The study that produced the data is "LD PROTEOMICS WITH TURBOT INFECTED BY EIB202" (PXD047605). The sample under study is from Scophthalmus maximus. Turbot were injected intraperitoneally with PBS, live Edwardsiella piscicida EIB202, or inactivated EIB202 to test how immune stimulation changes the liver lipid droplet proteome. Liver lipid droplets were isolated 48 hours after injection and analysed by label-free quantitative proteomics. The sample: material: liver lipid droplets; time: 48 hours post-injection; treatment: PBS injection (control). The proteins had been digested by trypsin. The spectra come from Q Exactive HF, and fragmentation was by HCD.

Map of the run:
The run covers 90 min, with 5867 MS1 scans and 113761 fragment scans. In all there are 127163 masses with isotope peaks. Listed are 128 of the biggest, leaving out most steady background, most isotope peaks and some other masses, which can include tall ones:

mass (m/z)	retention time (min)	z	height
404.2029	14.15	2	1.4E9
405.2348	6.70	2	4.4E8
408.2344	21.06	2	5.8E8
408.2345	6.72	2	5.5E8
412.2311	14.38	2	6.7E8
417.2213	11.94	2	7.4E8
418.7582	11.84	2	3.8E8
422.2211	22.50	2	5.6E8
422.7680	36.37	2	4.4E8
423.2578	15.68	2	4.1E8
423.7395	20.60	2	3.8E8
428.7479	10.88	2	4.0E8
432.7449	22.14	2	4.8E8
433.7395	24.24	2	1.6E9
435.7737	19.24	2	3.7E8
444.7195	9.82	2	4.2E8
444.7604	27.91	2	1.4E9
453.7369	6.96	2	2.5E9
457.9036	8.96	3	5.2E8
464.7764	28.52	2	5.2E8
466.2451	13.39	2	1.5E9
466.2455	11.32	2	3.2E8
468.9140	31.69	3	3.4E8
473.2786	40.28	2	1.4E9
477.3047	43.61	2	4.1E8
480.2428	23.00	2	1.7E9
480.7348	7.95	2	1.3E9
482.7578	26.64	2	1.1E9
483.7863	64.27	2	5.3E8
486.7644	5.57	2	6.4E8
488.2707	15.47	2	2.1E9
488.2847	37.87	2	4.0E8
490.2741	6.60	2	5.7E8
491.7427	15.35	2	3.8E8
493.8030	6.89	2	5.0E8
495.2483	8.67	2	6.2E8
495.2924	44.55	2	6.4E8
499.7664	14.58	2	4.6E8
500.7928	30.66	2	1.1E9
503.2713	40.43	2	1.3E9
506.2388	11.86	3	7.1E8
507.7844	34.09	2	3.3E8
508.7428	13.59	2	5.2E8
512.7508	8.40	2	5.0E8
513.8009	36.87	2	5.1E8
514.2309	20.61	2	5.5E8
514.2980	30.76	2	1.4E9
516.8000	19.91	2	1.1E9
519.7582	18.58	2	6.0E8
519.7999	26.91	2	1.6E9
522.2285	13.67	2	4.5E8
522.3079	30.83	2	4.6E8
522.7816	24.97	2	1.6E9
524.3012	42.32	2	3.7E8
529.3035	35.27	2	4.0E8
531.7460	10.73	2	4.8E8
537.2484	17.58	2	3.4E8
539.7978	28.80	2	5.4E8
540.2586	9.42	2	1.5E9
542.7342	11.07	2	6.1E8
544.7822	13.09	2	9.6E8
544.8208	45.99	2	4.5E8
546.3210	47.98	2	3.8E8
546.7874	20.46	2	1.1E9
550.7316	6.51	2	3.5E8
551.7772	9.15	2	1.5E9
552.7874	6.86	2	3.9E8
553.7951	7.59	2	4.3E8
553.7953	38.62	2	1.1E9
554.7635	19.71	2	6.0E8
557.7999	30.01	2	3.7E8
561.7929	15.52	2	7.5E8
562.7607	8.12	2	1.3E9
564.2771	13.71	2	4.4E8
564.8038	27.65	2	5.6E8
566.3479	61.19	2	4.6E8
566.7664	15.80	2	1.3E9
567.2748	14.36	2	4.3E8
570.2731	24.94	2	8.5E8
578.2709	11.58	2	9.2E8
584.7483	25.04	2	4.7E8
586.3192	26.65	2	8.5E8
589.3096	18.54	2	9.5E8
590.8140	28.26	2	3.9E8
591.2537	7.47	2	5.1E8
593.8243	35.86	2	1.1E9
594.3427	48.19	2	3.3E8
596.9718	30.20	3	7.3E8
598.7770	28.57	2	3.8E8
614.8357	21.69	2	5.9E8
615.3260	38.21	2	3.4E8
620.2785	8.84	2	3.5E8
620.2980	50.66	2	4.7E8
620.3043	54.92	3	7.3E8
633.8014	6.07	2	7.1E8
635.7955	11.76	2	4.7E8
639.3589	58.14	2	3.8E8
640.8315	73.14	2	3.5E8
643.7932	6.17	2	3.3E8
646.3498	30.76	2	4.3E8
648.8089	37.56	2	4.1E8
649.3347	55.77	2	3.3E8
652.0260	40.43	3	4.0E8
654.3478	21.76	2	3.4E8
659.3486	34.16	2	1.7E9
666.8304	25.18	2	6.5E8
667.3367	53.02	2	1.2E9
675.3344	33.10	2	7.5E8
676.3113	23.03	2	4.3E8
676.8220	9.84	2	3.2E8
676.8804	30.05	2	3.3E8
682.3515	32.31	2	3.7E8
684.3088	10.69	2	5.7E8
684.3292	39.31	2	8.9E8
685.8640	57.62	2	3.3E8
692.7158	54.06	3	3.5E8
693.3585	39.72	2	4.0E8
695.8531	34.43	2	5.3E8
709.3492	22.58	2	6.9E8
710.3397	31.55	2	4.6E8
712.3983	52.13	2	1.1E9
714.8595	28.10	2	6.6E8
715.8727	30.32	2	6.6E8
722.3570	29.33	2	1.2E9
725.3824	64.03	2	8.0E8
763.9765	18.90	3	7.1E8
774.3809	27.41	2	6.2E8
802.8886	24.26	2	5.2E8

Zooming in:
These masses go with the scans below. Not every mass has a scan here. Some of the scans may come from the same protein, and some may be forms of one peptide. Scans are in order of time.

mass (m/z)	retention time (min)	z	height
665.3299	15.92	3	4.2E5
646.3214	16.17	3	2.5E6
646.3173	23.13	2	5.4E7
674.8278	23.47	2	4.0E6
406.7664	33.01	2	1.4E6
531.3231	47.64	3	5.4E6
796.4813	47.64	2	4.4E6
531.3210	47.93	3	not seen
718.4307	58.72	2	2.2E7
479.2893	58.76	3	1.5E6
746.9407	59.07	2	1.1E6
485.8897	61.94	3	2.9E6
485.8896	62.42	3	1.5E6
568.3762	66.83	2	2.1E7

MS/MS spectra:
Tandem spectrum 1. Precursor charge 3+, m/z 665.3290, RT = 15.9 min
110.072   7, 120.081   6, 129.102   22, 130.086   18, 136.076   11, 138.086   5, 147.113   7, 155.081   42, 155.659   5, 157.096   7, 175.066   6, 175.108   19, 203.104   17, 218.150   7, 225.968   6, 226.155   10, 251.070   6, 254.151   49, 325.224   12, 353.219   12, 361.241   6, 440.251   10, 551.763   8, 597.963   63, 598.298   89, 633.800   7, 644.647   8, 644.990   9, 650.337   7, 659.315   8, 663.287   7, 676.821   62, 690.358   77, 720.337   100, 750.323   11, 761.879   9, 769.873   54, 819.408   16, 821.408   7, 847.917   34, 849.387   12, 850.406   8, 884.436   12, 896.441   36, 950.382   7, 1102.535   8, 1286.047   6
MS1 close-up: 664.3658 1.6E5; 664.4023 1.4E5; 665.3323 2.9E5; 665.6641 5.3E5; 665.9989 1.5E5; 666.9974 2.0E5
Match: TTPGVVSPENQH[Carbamidomethyl]PPYTGR
Reliability: tentative, 40%
Close rivals: -
Fragment ions: 110.072 (imm. H), 129.102 (internal GV-CO), 136.076 (imm. Y), 155.081 (internal PG), 157.096 (internal GV), 175.108 (a2+), 203.104 (b2+), 254.151 (internal PGV), 353.219 (internal PGVV), 440.251 (internal PGVVS), 597.963 (y16+++), 598.298 (y16+++ M+1), 663.287 (internal PENQH[Carbamidomethyl]), 676.821 (y11++), 690.358 (y6+), 720.337 (y12++), 769.873 (y13++), 819.408 (y14++), 847.917 (y15++), 884.436 (y7+), 896.441 (y16++)

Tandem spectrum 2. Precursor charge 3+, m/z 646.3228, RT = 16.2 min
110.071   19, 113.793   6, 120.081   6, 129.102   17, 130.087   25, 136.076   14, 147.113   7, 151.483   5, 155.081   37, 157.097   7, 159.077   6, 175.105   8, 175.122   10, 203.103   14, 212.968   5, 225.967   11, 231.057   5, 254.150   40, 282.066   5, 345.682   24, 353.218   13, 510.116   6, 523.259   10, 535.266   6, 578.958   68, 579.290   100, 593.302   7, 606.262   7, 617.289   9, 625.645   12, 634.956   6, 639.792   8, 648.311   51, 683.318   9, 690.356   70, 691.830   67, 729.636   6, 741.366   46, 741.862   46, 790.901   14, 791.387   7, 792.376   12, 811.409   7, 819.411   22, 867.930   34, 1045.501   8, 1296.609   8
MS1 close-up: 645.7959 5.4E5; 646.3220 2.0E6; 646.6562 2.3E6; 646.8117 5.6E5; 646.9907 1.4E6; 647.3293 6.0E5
Match: TTPGVVSPENQHPPYTGR
Reliability: firm, 99%
Close rivals: -
Fragment ions: 110.071 (imm. H), 129.102 (internal GV-CO), 136.076 (imm. Y), 155.081 (internal PG), 157.097 (internal GV), 159.077 (internal TG), 175.105 (a2+), 175.122 (y1+), 203.103 (b2+), 254.150 (internal PGV), 345.682 (y6++), 353.218 (internal PGVV), 535.266 (y9++), 578.958 (y16+++), 579.290 (y16+++ M+1), 593.302 (y5+), 606.262 (internal PENQH), 639.792 (y11-NH3++), 648.311 (y11++), 683.318 (y12-NH3++), 690.356 (y6+), 691.830 (y12++), 741.366 (y13++), 741.862 (y13++ M+1), 790.901 (y14++), 819.411 (y15++), 867.930 (y16++)

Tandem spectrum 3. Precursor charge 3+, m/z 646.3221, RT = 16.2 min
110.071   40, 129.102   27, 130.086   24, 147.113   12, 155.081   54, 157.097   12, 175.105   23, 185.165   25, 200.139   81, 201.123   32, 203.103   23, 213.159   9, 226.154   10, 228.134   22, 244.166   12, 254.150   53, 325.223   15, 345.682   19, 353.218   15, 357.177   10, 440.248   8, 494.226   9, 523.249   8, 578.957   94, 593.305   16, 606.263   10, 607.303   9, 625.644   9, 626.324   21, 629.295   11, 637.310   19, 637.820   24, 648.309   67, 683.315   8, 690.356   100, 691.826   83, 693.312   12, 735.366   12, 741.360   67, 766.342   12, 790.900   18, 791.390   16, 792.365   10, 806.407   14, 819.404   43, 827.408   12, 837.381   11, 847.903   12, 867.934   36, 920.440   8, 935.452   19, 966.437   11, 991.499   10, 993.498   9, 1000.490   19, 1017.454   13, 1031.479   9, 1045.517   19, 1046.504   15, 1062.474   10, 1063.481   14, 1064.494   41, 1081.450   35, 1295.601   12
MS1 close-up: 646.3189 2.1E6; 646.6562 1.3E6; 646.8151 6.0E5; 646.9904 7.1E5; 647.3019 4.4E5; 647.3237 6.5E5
The same precursor as scan 2 and at about the same time. Shared peaks include scan 2's y6++, y11++, y12++, y13++, y14++, y15++, y16++ and y16+++.
Match: TTPGVVSPENQHPPYTGR
Reliability: firm, 99%
Close rivals: -
Fragment ions: 110.071 (imm. H), 175.105 (a2+), 203.103 (b2+), 254.150 (internal PGV), 345.682 (y6++), 353.218 (internal PGVV), 357.177 (b4+), 440.248 (internal PGVVS), 578.957 (y16+++), 593.305 (y5+), 606.263 (internal PENQH), 648.309 (y11++), 683.315 (y12-NH3++), 690.356 (y6+), 691.826 (y12++), 741.360 (y13++), 790.900 (y14++), 819.404 (y15++), 827.408 (y7+), 867.934 (y16++), 1295.601 (y11+)

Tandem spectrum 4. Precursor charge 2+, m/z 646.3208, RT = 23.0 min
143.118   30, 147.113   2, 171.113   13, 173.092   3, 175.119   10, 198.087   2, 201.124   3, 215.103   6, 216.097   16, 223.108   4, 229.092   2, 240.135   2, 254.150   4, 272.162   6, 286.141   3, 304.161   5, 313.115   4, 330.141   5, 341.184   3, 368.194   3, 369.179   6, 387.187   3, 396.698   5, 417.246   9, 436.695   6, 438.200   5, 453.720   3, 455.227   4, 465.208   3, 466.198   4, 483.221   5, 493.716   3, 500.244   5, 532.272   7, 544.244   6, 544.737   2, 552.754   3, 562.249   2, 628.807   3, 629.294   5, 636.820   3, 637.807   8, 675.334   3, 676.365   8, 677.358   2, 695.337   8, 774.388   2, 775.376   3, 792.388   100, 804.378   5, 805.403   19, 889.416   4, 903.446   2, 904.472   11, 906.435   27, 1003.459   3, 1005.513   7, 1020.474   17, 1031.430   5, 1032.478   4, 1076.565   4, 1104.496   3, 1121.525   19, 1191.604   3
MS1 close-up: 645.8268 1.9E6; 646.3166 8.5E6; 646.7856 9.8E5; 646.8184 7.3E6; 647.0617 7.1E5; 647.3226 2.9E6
Match: GITNNPYDLER
Reliability: firm, 99%
Close rivals: -
Fragment ions: 143.118 (a2+), 171.113 (b2+), 175.119 (y1+), 198.087 (internal TN-H2O), 216.097 (internal TN), 229.092 (internal NN), 254.150 (b3-H2O+), 272.162 (b3+), 304.161 (y2+), 330.141 (internal TNN), 368.194 (b4-H2O+), 369.179 (b4-NH3+), 396.698 (y6++), 417.246 (y3+), 453.720 (y7++), 483.221 (b5-NH3+), 500.244 (b5+), 532.272 (y4+), 552.754 (y9-NH3++), 637.807 (p-NH3++), 695.337 (y5+), 792.388 (y6+), 906.435 (y7+), 1020.474 (y8+), 1104.496 (y9-NH3+), 1121.525 (y9+)
Likely co-fragmented peptide: VDATVESEIATR (2+, m/z 645.83): 215.103 (b2+), 286.141 (b3+), 387.187 (b4+), 676.365 (y6+), 805.403 (y7+), 904.472 (y8+), 1076.565 (y10+)

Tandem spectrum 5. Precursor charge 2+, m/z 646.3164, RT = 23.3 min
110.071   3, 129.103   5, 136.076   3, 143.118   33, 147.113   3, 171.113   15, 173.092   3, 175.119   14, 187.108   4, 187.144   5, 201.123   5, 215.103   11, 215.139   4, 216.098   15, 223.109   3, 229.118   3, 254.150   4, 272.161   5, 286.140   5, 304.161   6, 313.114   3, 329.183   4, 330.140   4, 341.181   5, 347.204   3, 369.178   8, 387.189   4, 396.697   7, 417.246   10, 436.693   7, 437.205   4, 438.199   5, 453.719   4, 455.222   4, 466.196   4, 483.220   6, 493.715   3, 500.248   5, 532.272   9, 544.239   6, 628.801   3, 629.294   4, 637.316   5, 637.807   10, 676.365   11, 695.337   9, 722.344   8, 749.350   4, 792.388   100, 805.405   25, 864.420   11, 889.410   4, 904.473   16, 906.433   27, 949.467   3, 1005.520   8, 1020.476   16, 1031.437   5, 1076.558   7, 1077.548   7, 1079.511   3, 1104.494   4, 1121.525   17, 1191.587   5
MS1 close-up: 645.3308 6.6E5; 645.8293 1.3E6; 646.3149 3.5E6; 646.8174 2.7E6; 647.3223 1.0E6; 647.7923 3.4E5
Same precursor as scan 4 and at about the same time. Shared peaks include scan 4's y4+, y5+, y6+, y6++, y7+, y7++, y8+ and y9+.
Match: GITNNPYDLER
Reliability: firm, 99%
Close rivals: -
Fragment ions: 136.076 (imm. Y), 143.118 (a2+), 171.113 (b2+), 175.119 (y1+), 187.144 (internal IT-CO), 201.123 (internal DL-CO), 215.139 (internal IT), 216.098 (internal TN), 229.118 (internal DL), 254.150 (b3-H2O+), 272.161 (b3+), 304.161 (y2+), 329.183 (internal ITN), 330.140 (internal TNN), 369.178 (b4-NH3+), 396.697 (y6++), 417.246 (y3+), 453.719 (y7++), 483.220 (b5-NH3+), 500.248 (b5+), 532.272 (y4+), 637.316 (p-H2O++), 637.807 (p-NH3++), 695.337 (y5+), 792.388 (y6+), 889.410 (y7-NH3+), 906.433 (y7+), 1020.476 (y8+), 1104.494 (y9-NH3+), 1121.525 (y9+)
Likely co-fragmented peptide: VDATVESEIATR (2+, m/z 645.83): 215.103 (b2+), 286.140 (b3+), 347.204 (y3+), 387.189 (b4+), 676.365 (y6+), 805.405 (y7+), 904.473 (y8+), 1005.520 (y9+), 1076.558 (y10+), 1191.587 (y11+)

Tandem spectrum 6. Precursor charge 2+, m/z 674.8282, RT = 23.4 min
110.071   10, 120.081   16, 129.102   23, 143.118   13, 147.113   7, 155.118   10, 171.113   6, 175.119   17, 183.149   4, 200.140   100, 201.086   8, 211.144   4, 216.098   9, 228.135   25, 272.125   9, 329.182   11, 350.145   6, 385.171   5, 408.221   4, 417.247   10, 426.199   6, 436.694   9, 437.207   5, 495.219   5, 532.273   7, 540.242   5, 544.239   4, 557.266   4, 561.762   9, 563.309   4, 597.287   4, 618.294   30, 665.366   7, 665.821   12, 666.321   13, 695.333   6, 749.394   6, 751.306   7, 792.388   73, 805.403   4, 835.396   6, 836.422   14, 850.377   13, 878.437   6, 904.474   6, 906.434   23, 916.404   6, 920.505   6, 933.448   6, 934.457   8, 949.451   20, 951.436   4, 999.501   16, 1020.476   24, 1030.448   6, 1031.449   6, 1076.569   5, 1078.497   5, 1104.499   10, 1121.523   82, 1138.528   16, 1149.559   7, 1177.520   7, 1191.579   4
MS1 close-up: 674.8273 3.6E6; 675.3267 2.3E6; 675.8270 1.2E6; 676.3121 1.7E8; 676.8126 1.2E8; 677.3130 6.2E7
Against scan 4, the neutral mass is about 57.01 Da heavier. The peaks in common include scan 4's y1+, y3+, y4+, y5+, y6+, y7+, y8+ and y9+. Moved by the same mass: scan 4's b2+ to 228.135, b3+ to 329.182, b5+ to 557.266.
Match: [Carbamidomethyl]-GITNNPYDLER
Reliability: tentative, 55%
Close rivals: -
Fragment ions: 175.119 (y1+), 200.140 (a2+), 216.098 (internal TN), 228.135 (b2+), 329.182 (b3+), 417.247 (y3+), 426.199 (b4-NH3+), 532.273 (y4+), 540.242 (b5-NH3+), 557.266 (b5+), 665.821 (p-H2O++), 666.321 (p-NH3++), 695.333 (y5+), 792.388 (y6+), 906.434 (y7+), 1020.476 (y8+), 1104.499 (y9-NH3+), 1121.523 (y9+)

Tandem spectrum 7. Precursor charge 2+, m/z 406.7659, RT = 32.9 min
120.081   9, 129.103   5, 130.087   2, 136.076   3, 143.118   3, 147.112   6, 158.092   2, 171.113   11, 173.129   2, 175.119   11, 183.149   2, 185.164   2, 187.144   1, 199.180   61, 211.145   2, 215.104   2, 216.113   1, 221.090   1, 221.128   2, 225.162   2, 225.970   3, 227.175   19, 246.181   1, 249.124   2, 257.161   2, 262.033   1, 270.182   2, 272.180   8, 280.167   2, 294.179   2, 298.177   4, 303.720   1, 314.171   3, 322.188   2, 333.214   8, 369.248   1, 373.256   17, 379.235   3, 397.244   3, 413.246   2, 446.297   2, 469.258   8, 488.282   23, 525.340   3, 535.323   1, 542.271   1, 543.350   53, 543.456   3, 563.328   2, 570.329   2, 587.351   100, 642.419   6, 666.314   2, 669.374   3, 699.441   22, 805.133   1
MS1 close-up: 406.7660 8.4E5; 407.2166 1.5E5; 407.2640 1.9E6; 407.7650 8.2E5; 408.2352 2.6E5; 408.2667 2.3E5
Match: LGVPLSVK
Reliability: firm, 99%
Close rivals: -
Fragment ions: 129.103 (y1-H2O+), 130.087 (y1-NH3+), 143.118 (a2+), 147.112 (y1+), 171.113 (b2+), 246.181 (y2+), 270.182 (b3+), 272.180 (y5++), 280.167 (internal PLS-H2O), 298.177 (internal PLS), 333.214 (y3+), 397.244 (internal VPLS), 446.297 (y4+), 525.340 (y5-H2O+), 543.350 (y5+), 642.419 (y6+), 699.441 (y7+)

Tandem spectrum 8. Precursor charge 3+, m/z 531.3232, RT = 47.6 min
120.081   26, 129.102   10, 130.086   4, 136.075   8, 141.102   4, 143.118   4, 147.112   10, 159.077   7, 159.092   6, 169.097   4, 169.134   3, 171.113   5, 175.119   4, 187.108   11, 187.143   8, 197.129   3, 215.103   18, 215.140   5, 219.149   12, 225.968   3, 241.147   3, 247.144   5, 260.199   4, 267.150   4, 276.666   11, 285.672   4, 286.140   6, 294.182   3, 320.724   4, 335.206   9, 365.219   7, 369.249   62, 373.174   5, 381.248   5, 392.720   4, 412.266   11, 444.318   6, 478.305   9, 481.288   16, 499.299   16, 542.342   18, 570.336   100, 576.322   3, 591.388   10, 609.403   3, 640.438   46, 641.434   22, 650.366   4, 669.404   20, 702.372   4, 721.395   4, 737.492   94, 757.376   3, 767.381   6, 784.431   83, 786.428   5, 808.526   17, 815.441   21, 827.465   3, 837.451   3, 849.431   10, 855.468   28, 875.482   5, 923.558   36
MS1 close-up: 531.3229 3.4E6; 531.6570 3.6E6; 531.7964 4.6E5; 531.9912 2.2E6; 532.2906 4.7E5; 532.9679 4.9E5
Match: RGVVSAVDAPPVALLK
Reliability: firm, 99%
Close rivals: -
Fragment ions: 129.102 (y1-H2O+), 130.086 (y1-NH3+), 141.102 (internal AP-CO), 143.118 (internal AV-CO), 147.112 (y1+), 159.077 (internal SA), 169.097 (internal AP), 169.134 (internal PV-CO), 171.113 (internal AV), 187.108 (internal VS), 187.143 (y3++), 197.129 (internal PV), 215.103 (internal VD), 241.147 (b5-H2O++), 260.199 (y2+), 276.666 (b6-H2O++), 285.672 (b6++), 286.140 (internal AVD), 294.182 (internal PPV), 320.724 (y6++), 335.206 (b7++), 365.219 (internal APPV), 369.249 (y7++), 373.174 (internal SAVD), 381.248 (internal PVAL), 392.720 (b8++), 412.266 (b4+), 444.318 (y4+), 478.305 (internal PPVAL), 481.288 (b5-H2O+), 499.299 (b5+), 542.342 (a6+), 570.336 (b6+), 591.388 (internal PPVALL), 640.438 (y6+), 669.404 (b7+), 737.492 (y7+), 784.431 (b8+), 808.526 (y8+), 837.451 (b9-H2O+), 855.468 (b9+), 923.558 (y9+)

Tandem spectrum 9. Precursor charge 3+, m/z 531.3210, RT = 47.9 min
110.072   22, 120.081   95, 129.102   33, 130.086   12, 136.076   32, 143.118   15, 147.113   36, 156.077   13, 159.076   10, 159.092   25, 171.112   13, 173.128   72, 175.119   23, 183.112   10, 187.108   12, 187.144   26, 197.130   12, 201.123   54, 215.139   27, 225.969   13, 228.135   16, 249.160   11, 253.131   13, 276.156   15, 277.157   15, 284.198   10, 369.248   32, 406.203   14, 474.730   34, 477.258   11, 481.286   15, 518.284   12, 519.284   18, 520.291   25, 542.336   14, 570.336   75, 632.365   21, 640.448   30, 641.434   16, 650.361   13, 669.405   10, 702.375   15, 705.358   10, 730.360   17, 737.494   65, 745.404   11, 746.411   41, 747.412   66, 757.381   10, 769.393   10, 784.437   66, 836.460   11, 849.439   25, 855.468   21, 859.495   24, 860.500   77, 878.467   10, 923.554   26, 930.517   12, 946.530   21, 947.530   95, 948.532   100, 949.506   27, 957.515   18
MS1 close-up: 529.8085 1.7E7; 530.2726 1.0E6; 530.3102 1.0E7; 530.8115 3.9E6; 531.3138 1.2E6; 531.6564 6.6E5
The same precursor as scan 8 and at about the same time. Recurring here: scan 8's b7+, b8+, b9+, y1+, y3++, y7+, y7++ and y9+.
Match: RGVVSAVDAPPVALLK
Reliability: good, 90%
Close rivals: -
Fragment ions: 129.102 (y1-H2O+), 130.086 (y1-NH3+), 147.113 (y1+), 187.144 (y3++), 277.157 (b6-NH3++), 284.198 (internal VAL), 369.248 (y7++), 481.286 (b5-H2O+), 570.336 (b6+), 669.405 (b7+), 737.494 (y7+), 784.437 (b8+), 855.468 (b9+), 923.554 (y9+)

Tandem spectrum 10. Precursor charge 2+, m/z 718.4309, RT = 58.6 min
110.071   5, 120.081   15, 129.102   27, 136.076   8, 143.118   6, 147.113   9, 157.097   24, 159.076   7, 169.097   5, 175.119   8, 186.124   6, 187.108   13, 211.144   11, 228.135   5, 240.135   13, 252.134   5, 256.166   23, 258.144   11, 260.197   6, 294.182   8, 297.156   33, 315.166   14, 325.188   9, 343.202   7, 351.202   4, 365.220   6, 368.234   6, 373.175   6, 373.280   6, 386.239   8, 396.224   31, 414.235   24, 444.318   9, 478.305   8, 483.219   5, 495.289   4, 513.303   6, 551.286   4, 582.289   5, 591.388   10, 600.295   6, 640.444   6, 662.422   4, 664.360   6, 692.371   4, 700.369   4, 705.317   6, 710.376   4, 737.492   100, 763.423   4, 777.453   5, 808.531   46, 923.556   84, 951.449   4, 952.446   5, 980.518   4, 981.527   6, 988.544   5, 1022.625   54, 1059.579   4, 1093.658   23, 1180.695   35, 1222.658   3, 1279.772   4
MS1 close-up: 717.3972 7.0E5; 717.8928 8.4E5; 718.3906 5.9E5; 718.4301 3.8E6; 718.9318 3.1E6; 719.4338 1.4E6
Compared with scan 9, the neutral mass is about 156.09 Da lighter. Recurring here: scan 9's y1+, y7+ and y9+. Shifted by that mass: scan 9's b6+ to 414.235 (b5+ here), b7+ to 513.303 (b6+ here).
Match: GVVSAVDAPPVALLK
Reliability: firm, 99%
Close rivals: -
Fragment ions: 129.102 (a2+), 147.113 (y1+), 157.097 (b2+), 159.076 (internal SA), 169.097 (internal AP), 187.108 (internal VS), 240.135 (internal VSA-H2O), 256.166 (b3+), 258.144 (internal VSA), 260.197 (y2+), 294.182 (internal PPV), 325.188 (b4-H2O+), 365.220 (internal APPV), 373.175 (internal SAVD), 373.280 (y3+), 386.239 (a5+), 396.224 (b5-H2O+), 414.235 (b5+), 444.318 (y4+), 478.305 (internal PPVAL), 495.289 (b6-H2O+), 513.303 (b6+), 591.388 (internal PPVALL), 640.444 (y6+), 737.492 (y7+), 808.531 (y8+), 923.556 (y9+), 1022.625 (y10+), 1093.658 (y11+), 1180.695 (y12+), 1279.772 (y13+)

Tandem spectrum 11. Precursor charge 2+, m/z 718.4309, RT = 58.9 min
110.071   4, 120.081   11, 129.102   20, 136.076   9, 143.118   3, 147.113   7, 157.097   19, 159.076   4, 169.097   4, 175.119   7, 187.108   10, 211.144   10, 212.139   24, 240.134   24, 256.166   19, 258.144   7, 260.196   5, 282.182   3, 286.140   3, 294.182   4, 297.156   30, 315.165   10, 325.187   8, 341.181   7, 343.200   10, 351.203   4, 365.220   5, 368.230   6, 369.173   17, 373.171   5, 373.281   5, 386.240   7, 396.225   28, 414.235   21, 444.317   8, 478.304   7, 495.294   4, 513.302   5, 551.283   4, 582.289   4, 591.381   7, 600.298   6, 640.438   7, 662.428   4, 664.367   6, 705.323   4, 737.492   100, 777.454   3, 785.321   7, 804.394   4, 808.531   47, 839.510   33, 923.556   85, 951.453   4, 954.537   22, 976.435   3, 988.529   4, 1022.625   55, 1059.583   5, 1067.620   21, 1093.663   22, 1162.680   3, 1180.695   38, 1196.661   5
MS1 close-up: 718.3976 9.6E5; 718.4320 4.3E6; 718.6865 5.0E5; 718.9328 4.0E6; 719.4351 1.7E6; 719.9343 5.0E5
Same precursor as scan 10 and at about the same time. Shared peaks include scan 10's y4+, y6+, y7+, y8+, y9+, y10+, y11+ and y12+.
Match: GVVSAVDAPPVALLK
Reliability: firm, 99%
Close rivals: -
Fragment ions: 129.102 (a2+), 147.113 (y1+), 157.097 (b2+), 159.076 (internal SA), 169.097 (internal AP), 187.108 (internal VS), 240.134 (internal VSA-H2O), 256.166 (b3+), 258.144 (internal VSA), 260.196 (y2+), 286.140 (internal AVD), 294.182 (internal PPV), 325.187 (b4-H2O+), 343.200 (b4+), 365.220 (internal APPV), 373.171 (internal SAVD), 373.281 (y3+), 386.240 (a5+), 396.225 (b5-H2O+), 414.235 (b5+), 444.317 (y4+), 478.304 (internal PPVAL), 495.294 (b6-H2O+), 513.302 (b6+), 640.438 (y6+), 737.492 (y7+), 808.531 (y8+), 923.556 (y9+), 1022.625 (y10+), 1093.663 (y11+), 1162.680 (y12-H2O+), 1180.695 (y12+)

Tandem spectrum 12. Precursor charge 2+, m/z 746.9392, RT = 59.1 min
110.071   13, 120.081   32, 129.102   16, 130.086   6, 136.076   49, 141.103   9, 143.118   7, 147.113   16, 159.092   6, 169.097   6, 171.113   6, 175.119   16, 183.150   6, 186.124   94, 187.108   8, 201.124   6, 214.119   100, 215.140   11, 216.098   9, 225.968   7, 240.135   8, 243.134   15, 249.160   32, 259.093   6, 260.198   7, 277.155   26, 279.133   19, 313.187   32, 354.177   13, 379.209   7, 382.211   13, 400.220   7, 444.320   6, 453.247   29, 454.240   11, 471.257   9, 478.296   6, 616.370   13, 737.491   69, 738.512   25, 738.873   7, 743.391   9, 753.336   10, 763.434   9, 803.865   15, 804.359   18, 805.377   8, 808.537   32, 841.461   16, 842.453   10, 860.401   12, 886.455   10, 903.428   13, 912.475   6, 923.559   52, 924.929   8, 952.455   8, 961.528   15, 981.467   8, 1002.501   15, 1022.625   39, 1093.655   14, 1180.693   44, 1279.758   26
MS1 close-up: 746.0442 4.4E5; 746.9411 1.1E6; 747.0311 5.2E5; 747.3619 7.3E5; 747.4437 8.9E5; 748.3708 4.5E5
Against scan 10, this peptide measures about 57.02 Da heavier. The peaks in common include that scan's y4+, y7+, y8+, y9+, y10+, y11+, y12+ and y13+. Moved by the same mass: that scan's b2+ to 214.119, b3+ to 313.187, b5+ to 471.257.
Match: [Carbamidomethyl]-GVVSAVDAPPVALLK
Reliability: fair, 70%
Close rivals: -
Fragment ions: 129.102 (y1-H2O+), 130.086 (y1-NH3+), 141.103 (internal AP-CO), 143.118 (internal AV-CO), 147.113 (y1+), 169.097 (internal AP), 171.113 (internal AV), 186.124 (a2+), 187.108 (internal VS), 214.119 (b2+), 260.198 (y2+), 313.187 (b3+), 382.211 (b4-H2O+), 400.220 (b4+), 444.320 (y4+), 453.247 (b5-H2O+), 471.257 (b5+), 737.491 (y7+), 808.537 (y8+), 923.559 (y9+), 1022.625 (y10+), 1093.655 (y11+), 1180.693 (y12+), 1279.758 (y13+)

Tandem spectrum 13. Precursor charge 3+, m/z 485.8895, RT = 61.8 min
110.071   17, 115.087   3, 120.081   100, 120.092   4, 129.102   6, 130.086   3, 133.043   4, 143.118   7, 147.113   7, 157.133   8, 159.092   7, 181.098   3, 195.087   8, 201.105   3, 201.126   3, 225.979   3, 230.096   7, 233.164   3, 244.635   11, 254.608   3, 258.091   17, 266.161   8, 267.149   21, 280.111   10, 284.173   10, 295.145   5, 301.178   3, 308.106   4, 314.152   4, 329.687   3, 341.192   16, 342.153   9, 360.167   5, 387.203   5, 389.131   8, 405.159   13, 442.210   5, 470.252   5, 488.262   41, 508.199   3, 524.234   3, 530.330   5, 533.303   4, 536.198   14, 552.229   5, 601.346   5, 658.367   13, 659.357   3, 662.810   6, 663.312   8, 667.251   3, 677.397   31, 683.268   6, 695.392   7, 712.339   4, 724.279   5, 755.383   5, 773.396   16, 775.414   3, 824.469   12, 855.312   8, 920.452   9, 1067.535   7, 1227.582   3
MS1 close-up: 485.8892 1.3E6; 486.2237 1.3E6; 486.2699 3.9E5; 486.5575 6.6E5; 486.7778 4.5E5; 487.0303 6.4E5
Match: MPC[Carbamidomethyl]FFN[Deamidated]GIFGHK
Reliability: firm, 99%
Close rivals: -
Fragment ions: 110.071 (imm. H), 120.081 (imm. F), 129.102 (y1-H2O+), 130.086 (y1-NH3+), 133.043 (imm. C(cam)), 147.113 (y1+), 195.087 (internal GH), 201.105 (a2+), 230.096 (internal PC[Carbamidomethyl]-CO), 244.635 (y4++), 258.091 (internal PC[Carbamidomethyl]), 266.161 (y2-H2O+), 267.149 (y2-NH3+), 280.111 (internal C[Carbamidomethyl]F-CO), 284.173 (y2+), 295.145 (internal FF), 301.178 (y5++), 308.106 (internal C[Carbamidomethyl]F), 329.687 (y6++), 341.192 (y3+), 387.203 (y7++), 389.131 (b3+), 405.159 (internal PC[Carbamidomethyl]F), 442.210 (y11+++), 470.252 (y4-H2O+), 488.262 (y4+), 536.198 (b4+), 552.229 (internal PC[Carbamidomethyl]FF), 601.346 (y5+), 658.367 (y6+), 662.810 (y11++), 663.312 (y11++ M+1), 667.251 (internal PC[Carbamidomethyl]FFN[Deamidated]), 683.268 (b5+), 724.279 (internal PC[Carbamidomethyl]FFN[Deamidated]G), 773.396 (y7+), 855.312 (b7+), 920.452 (y8+), 1067.535 (y9+), 1227.582 (y10+)

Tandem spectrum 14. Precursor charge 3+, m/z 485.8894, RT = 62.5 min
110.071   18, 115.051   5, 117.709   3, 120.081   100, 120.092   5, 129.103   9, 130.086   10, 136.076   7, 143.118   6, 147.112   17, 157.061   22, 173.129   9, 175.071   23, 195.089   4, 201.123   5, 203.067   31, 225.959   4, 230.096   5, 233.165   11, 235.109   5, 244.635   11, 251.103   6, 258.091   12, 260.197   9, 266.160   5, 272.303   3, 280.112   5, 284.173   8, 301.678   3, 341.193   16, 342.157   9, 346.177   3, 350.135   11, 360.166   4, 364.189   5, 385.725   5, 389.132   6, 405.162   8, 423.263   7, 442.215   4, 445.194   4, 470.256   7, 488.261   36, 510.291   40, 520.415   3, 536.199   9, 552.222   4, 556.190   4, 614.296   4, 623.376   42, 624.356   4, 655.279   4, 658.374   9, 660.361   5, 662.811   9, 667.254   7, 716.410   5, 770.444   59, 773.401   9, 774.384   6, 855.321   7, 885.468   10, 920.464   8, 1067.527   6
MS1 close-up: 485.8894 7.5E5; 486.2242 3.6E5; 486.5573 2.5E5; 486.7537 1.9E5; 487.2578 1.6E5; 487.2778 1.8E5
Same precursor as scan 13. Shared peaks include scan 13's y3+, y4+, y4++, y6+, y7+, y8+, y9+ and y11++.
Match: MPC[Carbamidomethyl]FFN[Deamidated]GIFGHK
Reliability: firm, 99%
Close rivals: -
Fragment ions: 110.071 (imm. H), 120.081 (imm. F), 129.103 (y1-H2O+), 130.086 (y1-NH3+), 147.112 (y1+), 244.635 (y4++), 266.160 (y2-H2O+), 284.173 (y2+), 341.193 (y3+), 342.157 (internal FGH), 389.132 (b3+), 405.162 (internal PC[Carbamidomethyl]F), 488.261 (y4+), 536.199 (b4+), 655.279 (b11++), 658.374 (y6+), 662.811 (y11++), 667.254 (internal PC[Carbamidomethyl]FFN[Deamidated]), 773.401 (y7+), 855.321 (b7+), 920.464 (y8+), 1067.527 (y9+)

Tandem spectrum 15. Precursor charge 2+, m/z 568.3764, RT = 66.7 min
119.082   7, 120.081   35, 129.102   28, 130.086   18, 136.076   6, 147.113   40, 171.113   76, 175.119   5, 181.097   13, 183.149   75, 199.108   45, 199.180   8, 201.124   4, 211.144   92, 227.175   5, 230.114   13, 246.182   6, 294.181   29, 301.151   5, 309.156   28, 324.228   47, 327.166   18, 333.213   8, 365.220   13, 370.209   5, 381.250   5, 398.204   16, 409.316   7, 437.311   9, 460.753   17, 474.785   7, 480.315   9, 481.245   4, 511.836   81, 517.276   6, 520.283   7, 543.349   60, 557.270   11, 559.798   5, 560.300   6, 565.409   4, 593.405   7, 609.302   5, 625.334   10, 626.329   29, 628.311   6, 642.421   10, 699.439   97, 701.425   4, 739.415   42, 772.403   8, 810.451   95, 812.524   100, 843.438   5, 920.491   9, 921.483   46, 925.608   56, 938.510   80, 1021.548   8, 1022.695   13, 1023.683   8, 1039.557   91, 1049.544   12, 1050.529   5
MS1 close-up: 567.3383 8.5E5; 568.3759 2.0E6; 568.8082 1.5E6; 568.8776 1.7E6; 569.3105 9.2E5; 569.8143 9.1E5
Compared with scan 7, this peptide measures about 323.22 Da heavier. The peaks in common include scan 7's y1+, y2+, y3+, y5+, y6+ and y7+. Moved by the same mass: scan 7's b3+ to 593.405 (b6+ here).
Match: LPLLGVPLSVK
Reliability: firm, 99%
Close rivals: -
Fragment ions: 129.102 (y1-H2O+), 130.086 (y1-NH3+), 147.113 (y1+), 171.113 (internal LG), 183.149 (a2+), 199.180 (internal LL-CO), 201.124 (internal LS), 211.144 (b2+), 227.175 (internal LL), 246.182 (y2+), 324.228 (b3+), 333.213 (y3+), 381.250 (internal PLLG), 409.316 (a4+), 437.311 (b4+), 480.315 (internal PLLGV), 511.836 (y10++), 543.349 (y5+), 565.409 (a6+), 593.405 (b6+), 642.421 (y6+), 699.439 (y7+), 812.524 (y8+), 925.608 (y9+)

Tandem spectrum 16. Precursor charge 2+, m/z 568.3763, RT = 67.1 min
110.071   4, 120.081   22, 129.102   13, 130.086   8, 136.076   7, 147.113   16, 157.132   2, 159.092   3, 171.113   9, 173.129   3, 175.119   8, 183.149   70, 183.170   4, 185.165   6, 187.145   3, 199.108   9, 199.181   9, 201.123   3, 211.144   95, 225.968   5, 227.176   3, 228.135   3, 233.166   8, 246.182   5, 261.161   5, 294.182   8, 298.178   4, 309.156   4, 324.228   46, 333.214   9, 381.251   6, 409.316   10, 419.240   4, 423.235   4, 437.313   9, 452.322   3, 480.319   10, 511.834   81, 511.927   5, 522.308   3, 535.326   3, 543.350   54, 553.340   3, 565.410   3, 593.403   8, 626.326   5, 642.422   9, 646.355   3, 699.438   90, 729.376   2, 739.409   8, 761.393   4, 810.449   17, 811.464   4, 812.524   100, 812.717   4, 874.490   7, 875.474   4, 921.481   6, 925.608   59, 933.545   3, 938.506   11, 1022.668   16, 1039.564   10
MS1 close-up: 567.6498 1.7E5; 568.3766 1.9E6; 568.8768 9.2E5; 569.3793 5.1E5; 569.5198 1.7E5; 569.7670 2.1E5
Same precursor as scan 15 and at about the same time. Shared peaks include that scan's y2+, y3+, y5+, y6+, y7+, y8+, y9+ and y10++.
Match: LPLLGVPLSVK
Reliability: firm, 99%
Close rivals: -
Fragment ions: 129.102 (y1-H2O+), 130.086 (y1-NH3+), 147.113 (y1+), 171.113 (internal LG), 173.129 (internal LS-CO), 183.149 (a2+), 199.181 (internal LL-CO), 201.123 (internal LS), 211.144 (b2+), 227.176 (internal LL), 246.182 (y2+), 298.178 (internal PLS), 324.228 (b3+), 333.214 (y3+), 381.251 (internal PLLG), 409.316 (a4+), 437.313 (b4+), 480.319 (internal PLLGV), 511.834 (y10++), 543.350 (y5+), 565.410 (a6+), 593.403 (b6+), 642.422 (y6+), 699.438 (y7+), 812.524 (y8+), 925.608 (y9+), 1022.668 (y10+)

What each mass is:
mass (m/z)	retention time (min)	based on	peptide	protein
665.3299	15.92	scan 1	TTPGVVSPENQH[Carbamidomethyl]PPYTGR (only a guess)	faah2b, if the peptide is right
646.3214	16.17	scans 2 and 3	TTPGVVSPENQHPPYTGR	faah2b
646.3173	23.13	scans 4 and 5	GITNNPYDLER	faah2b
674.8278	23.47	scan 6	[Carbamidomethyl]-GITNNPYDLER (uncertain)	faah2b, if the peptide is right
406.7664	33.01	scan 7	LGVPLSVK	faah2b
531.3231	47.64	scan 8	RGVVSAVDAPPVALLK	faah2b
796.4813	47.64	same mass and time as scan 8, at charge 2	RGVVSAVDAPPVALLK	faah2b
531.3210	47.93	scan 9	RGVVSAVDAPPVALLK	faah2b
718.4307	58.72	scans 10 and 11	GVVSAVDAPPVALLK	faah2b
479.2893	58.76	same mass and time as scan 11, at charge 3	GVVSAVDAPPVALLK	faah2b
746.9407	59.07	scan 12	[Carbamidomethyl]-GVVSAVDAPPVALLK (uncertain)	faah2b, if the peptide is right
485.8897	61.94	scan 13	MPC[Carbamidomethyl]FFN[Deamidated]GIFGHK	faah2b
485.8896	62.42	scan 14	MPC[Carbamidomethyl]FFN[Deamidated]GIFGHK	faah2b
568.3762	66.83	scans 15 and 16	LPLLGVPLSVK	faah2b

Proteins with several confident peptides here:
- Scans 2, 3, 4, 5, 7, 8, 9, 10, 11, 13, 14, 15 and 16: 7 peptides of Fatty acid amide hydrolase 2b (faah2b, A0A8D3A3L4). These scans cover residues 121-131, 149-164, 191-201 and 233-262 of its 531 residues. Scans 1, 6 and 12 may belong here too.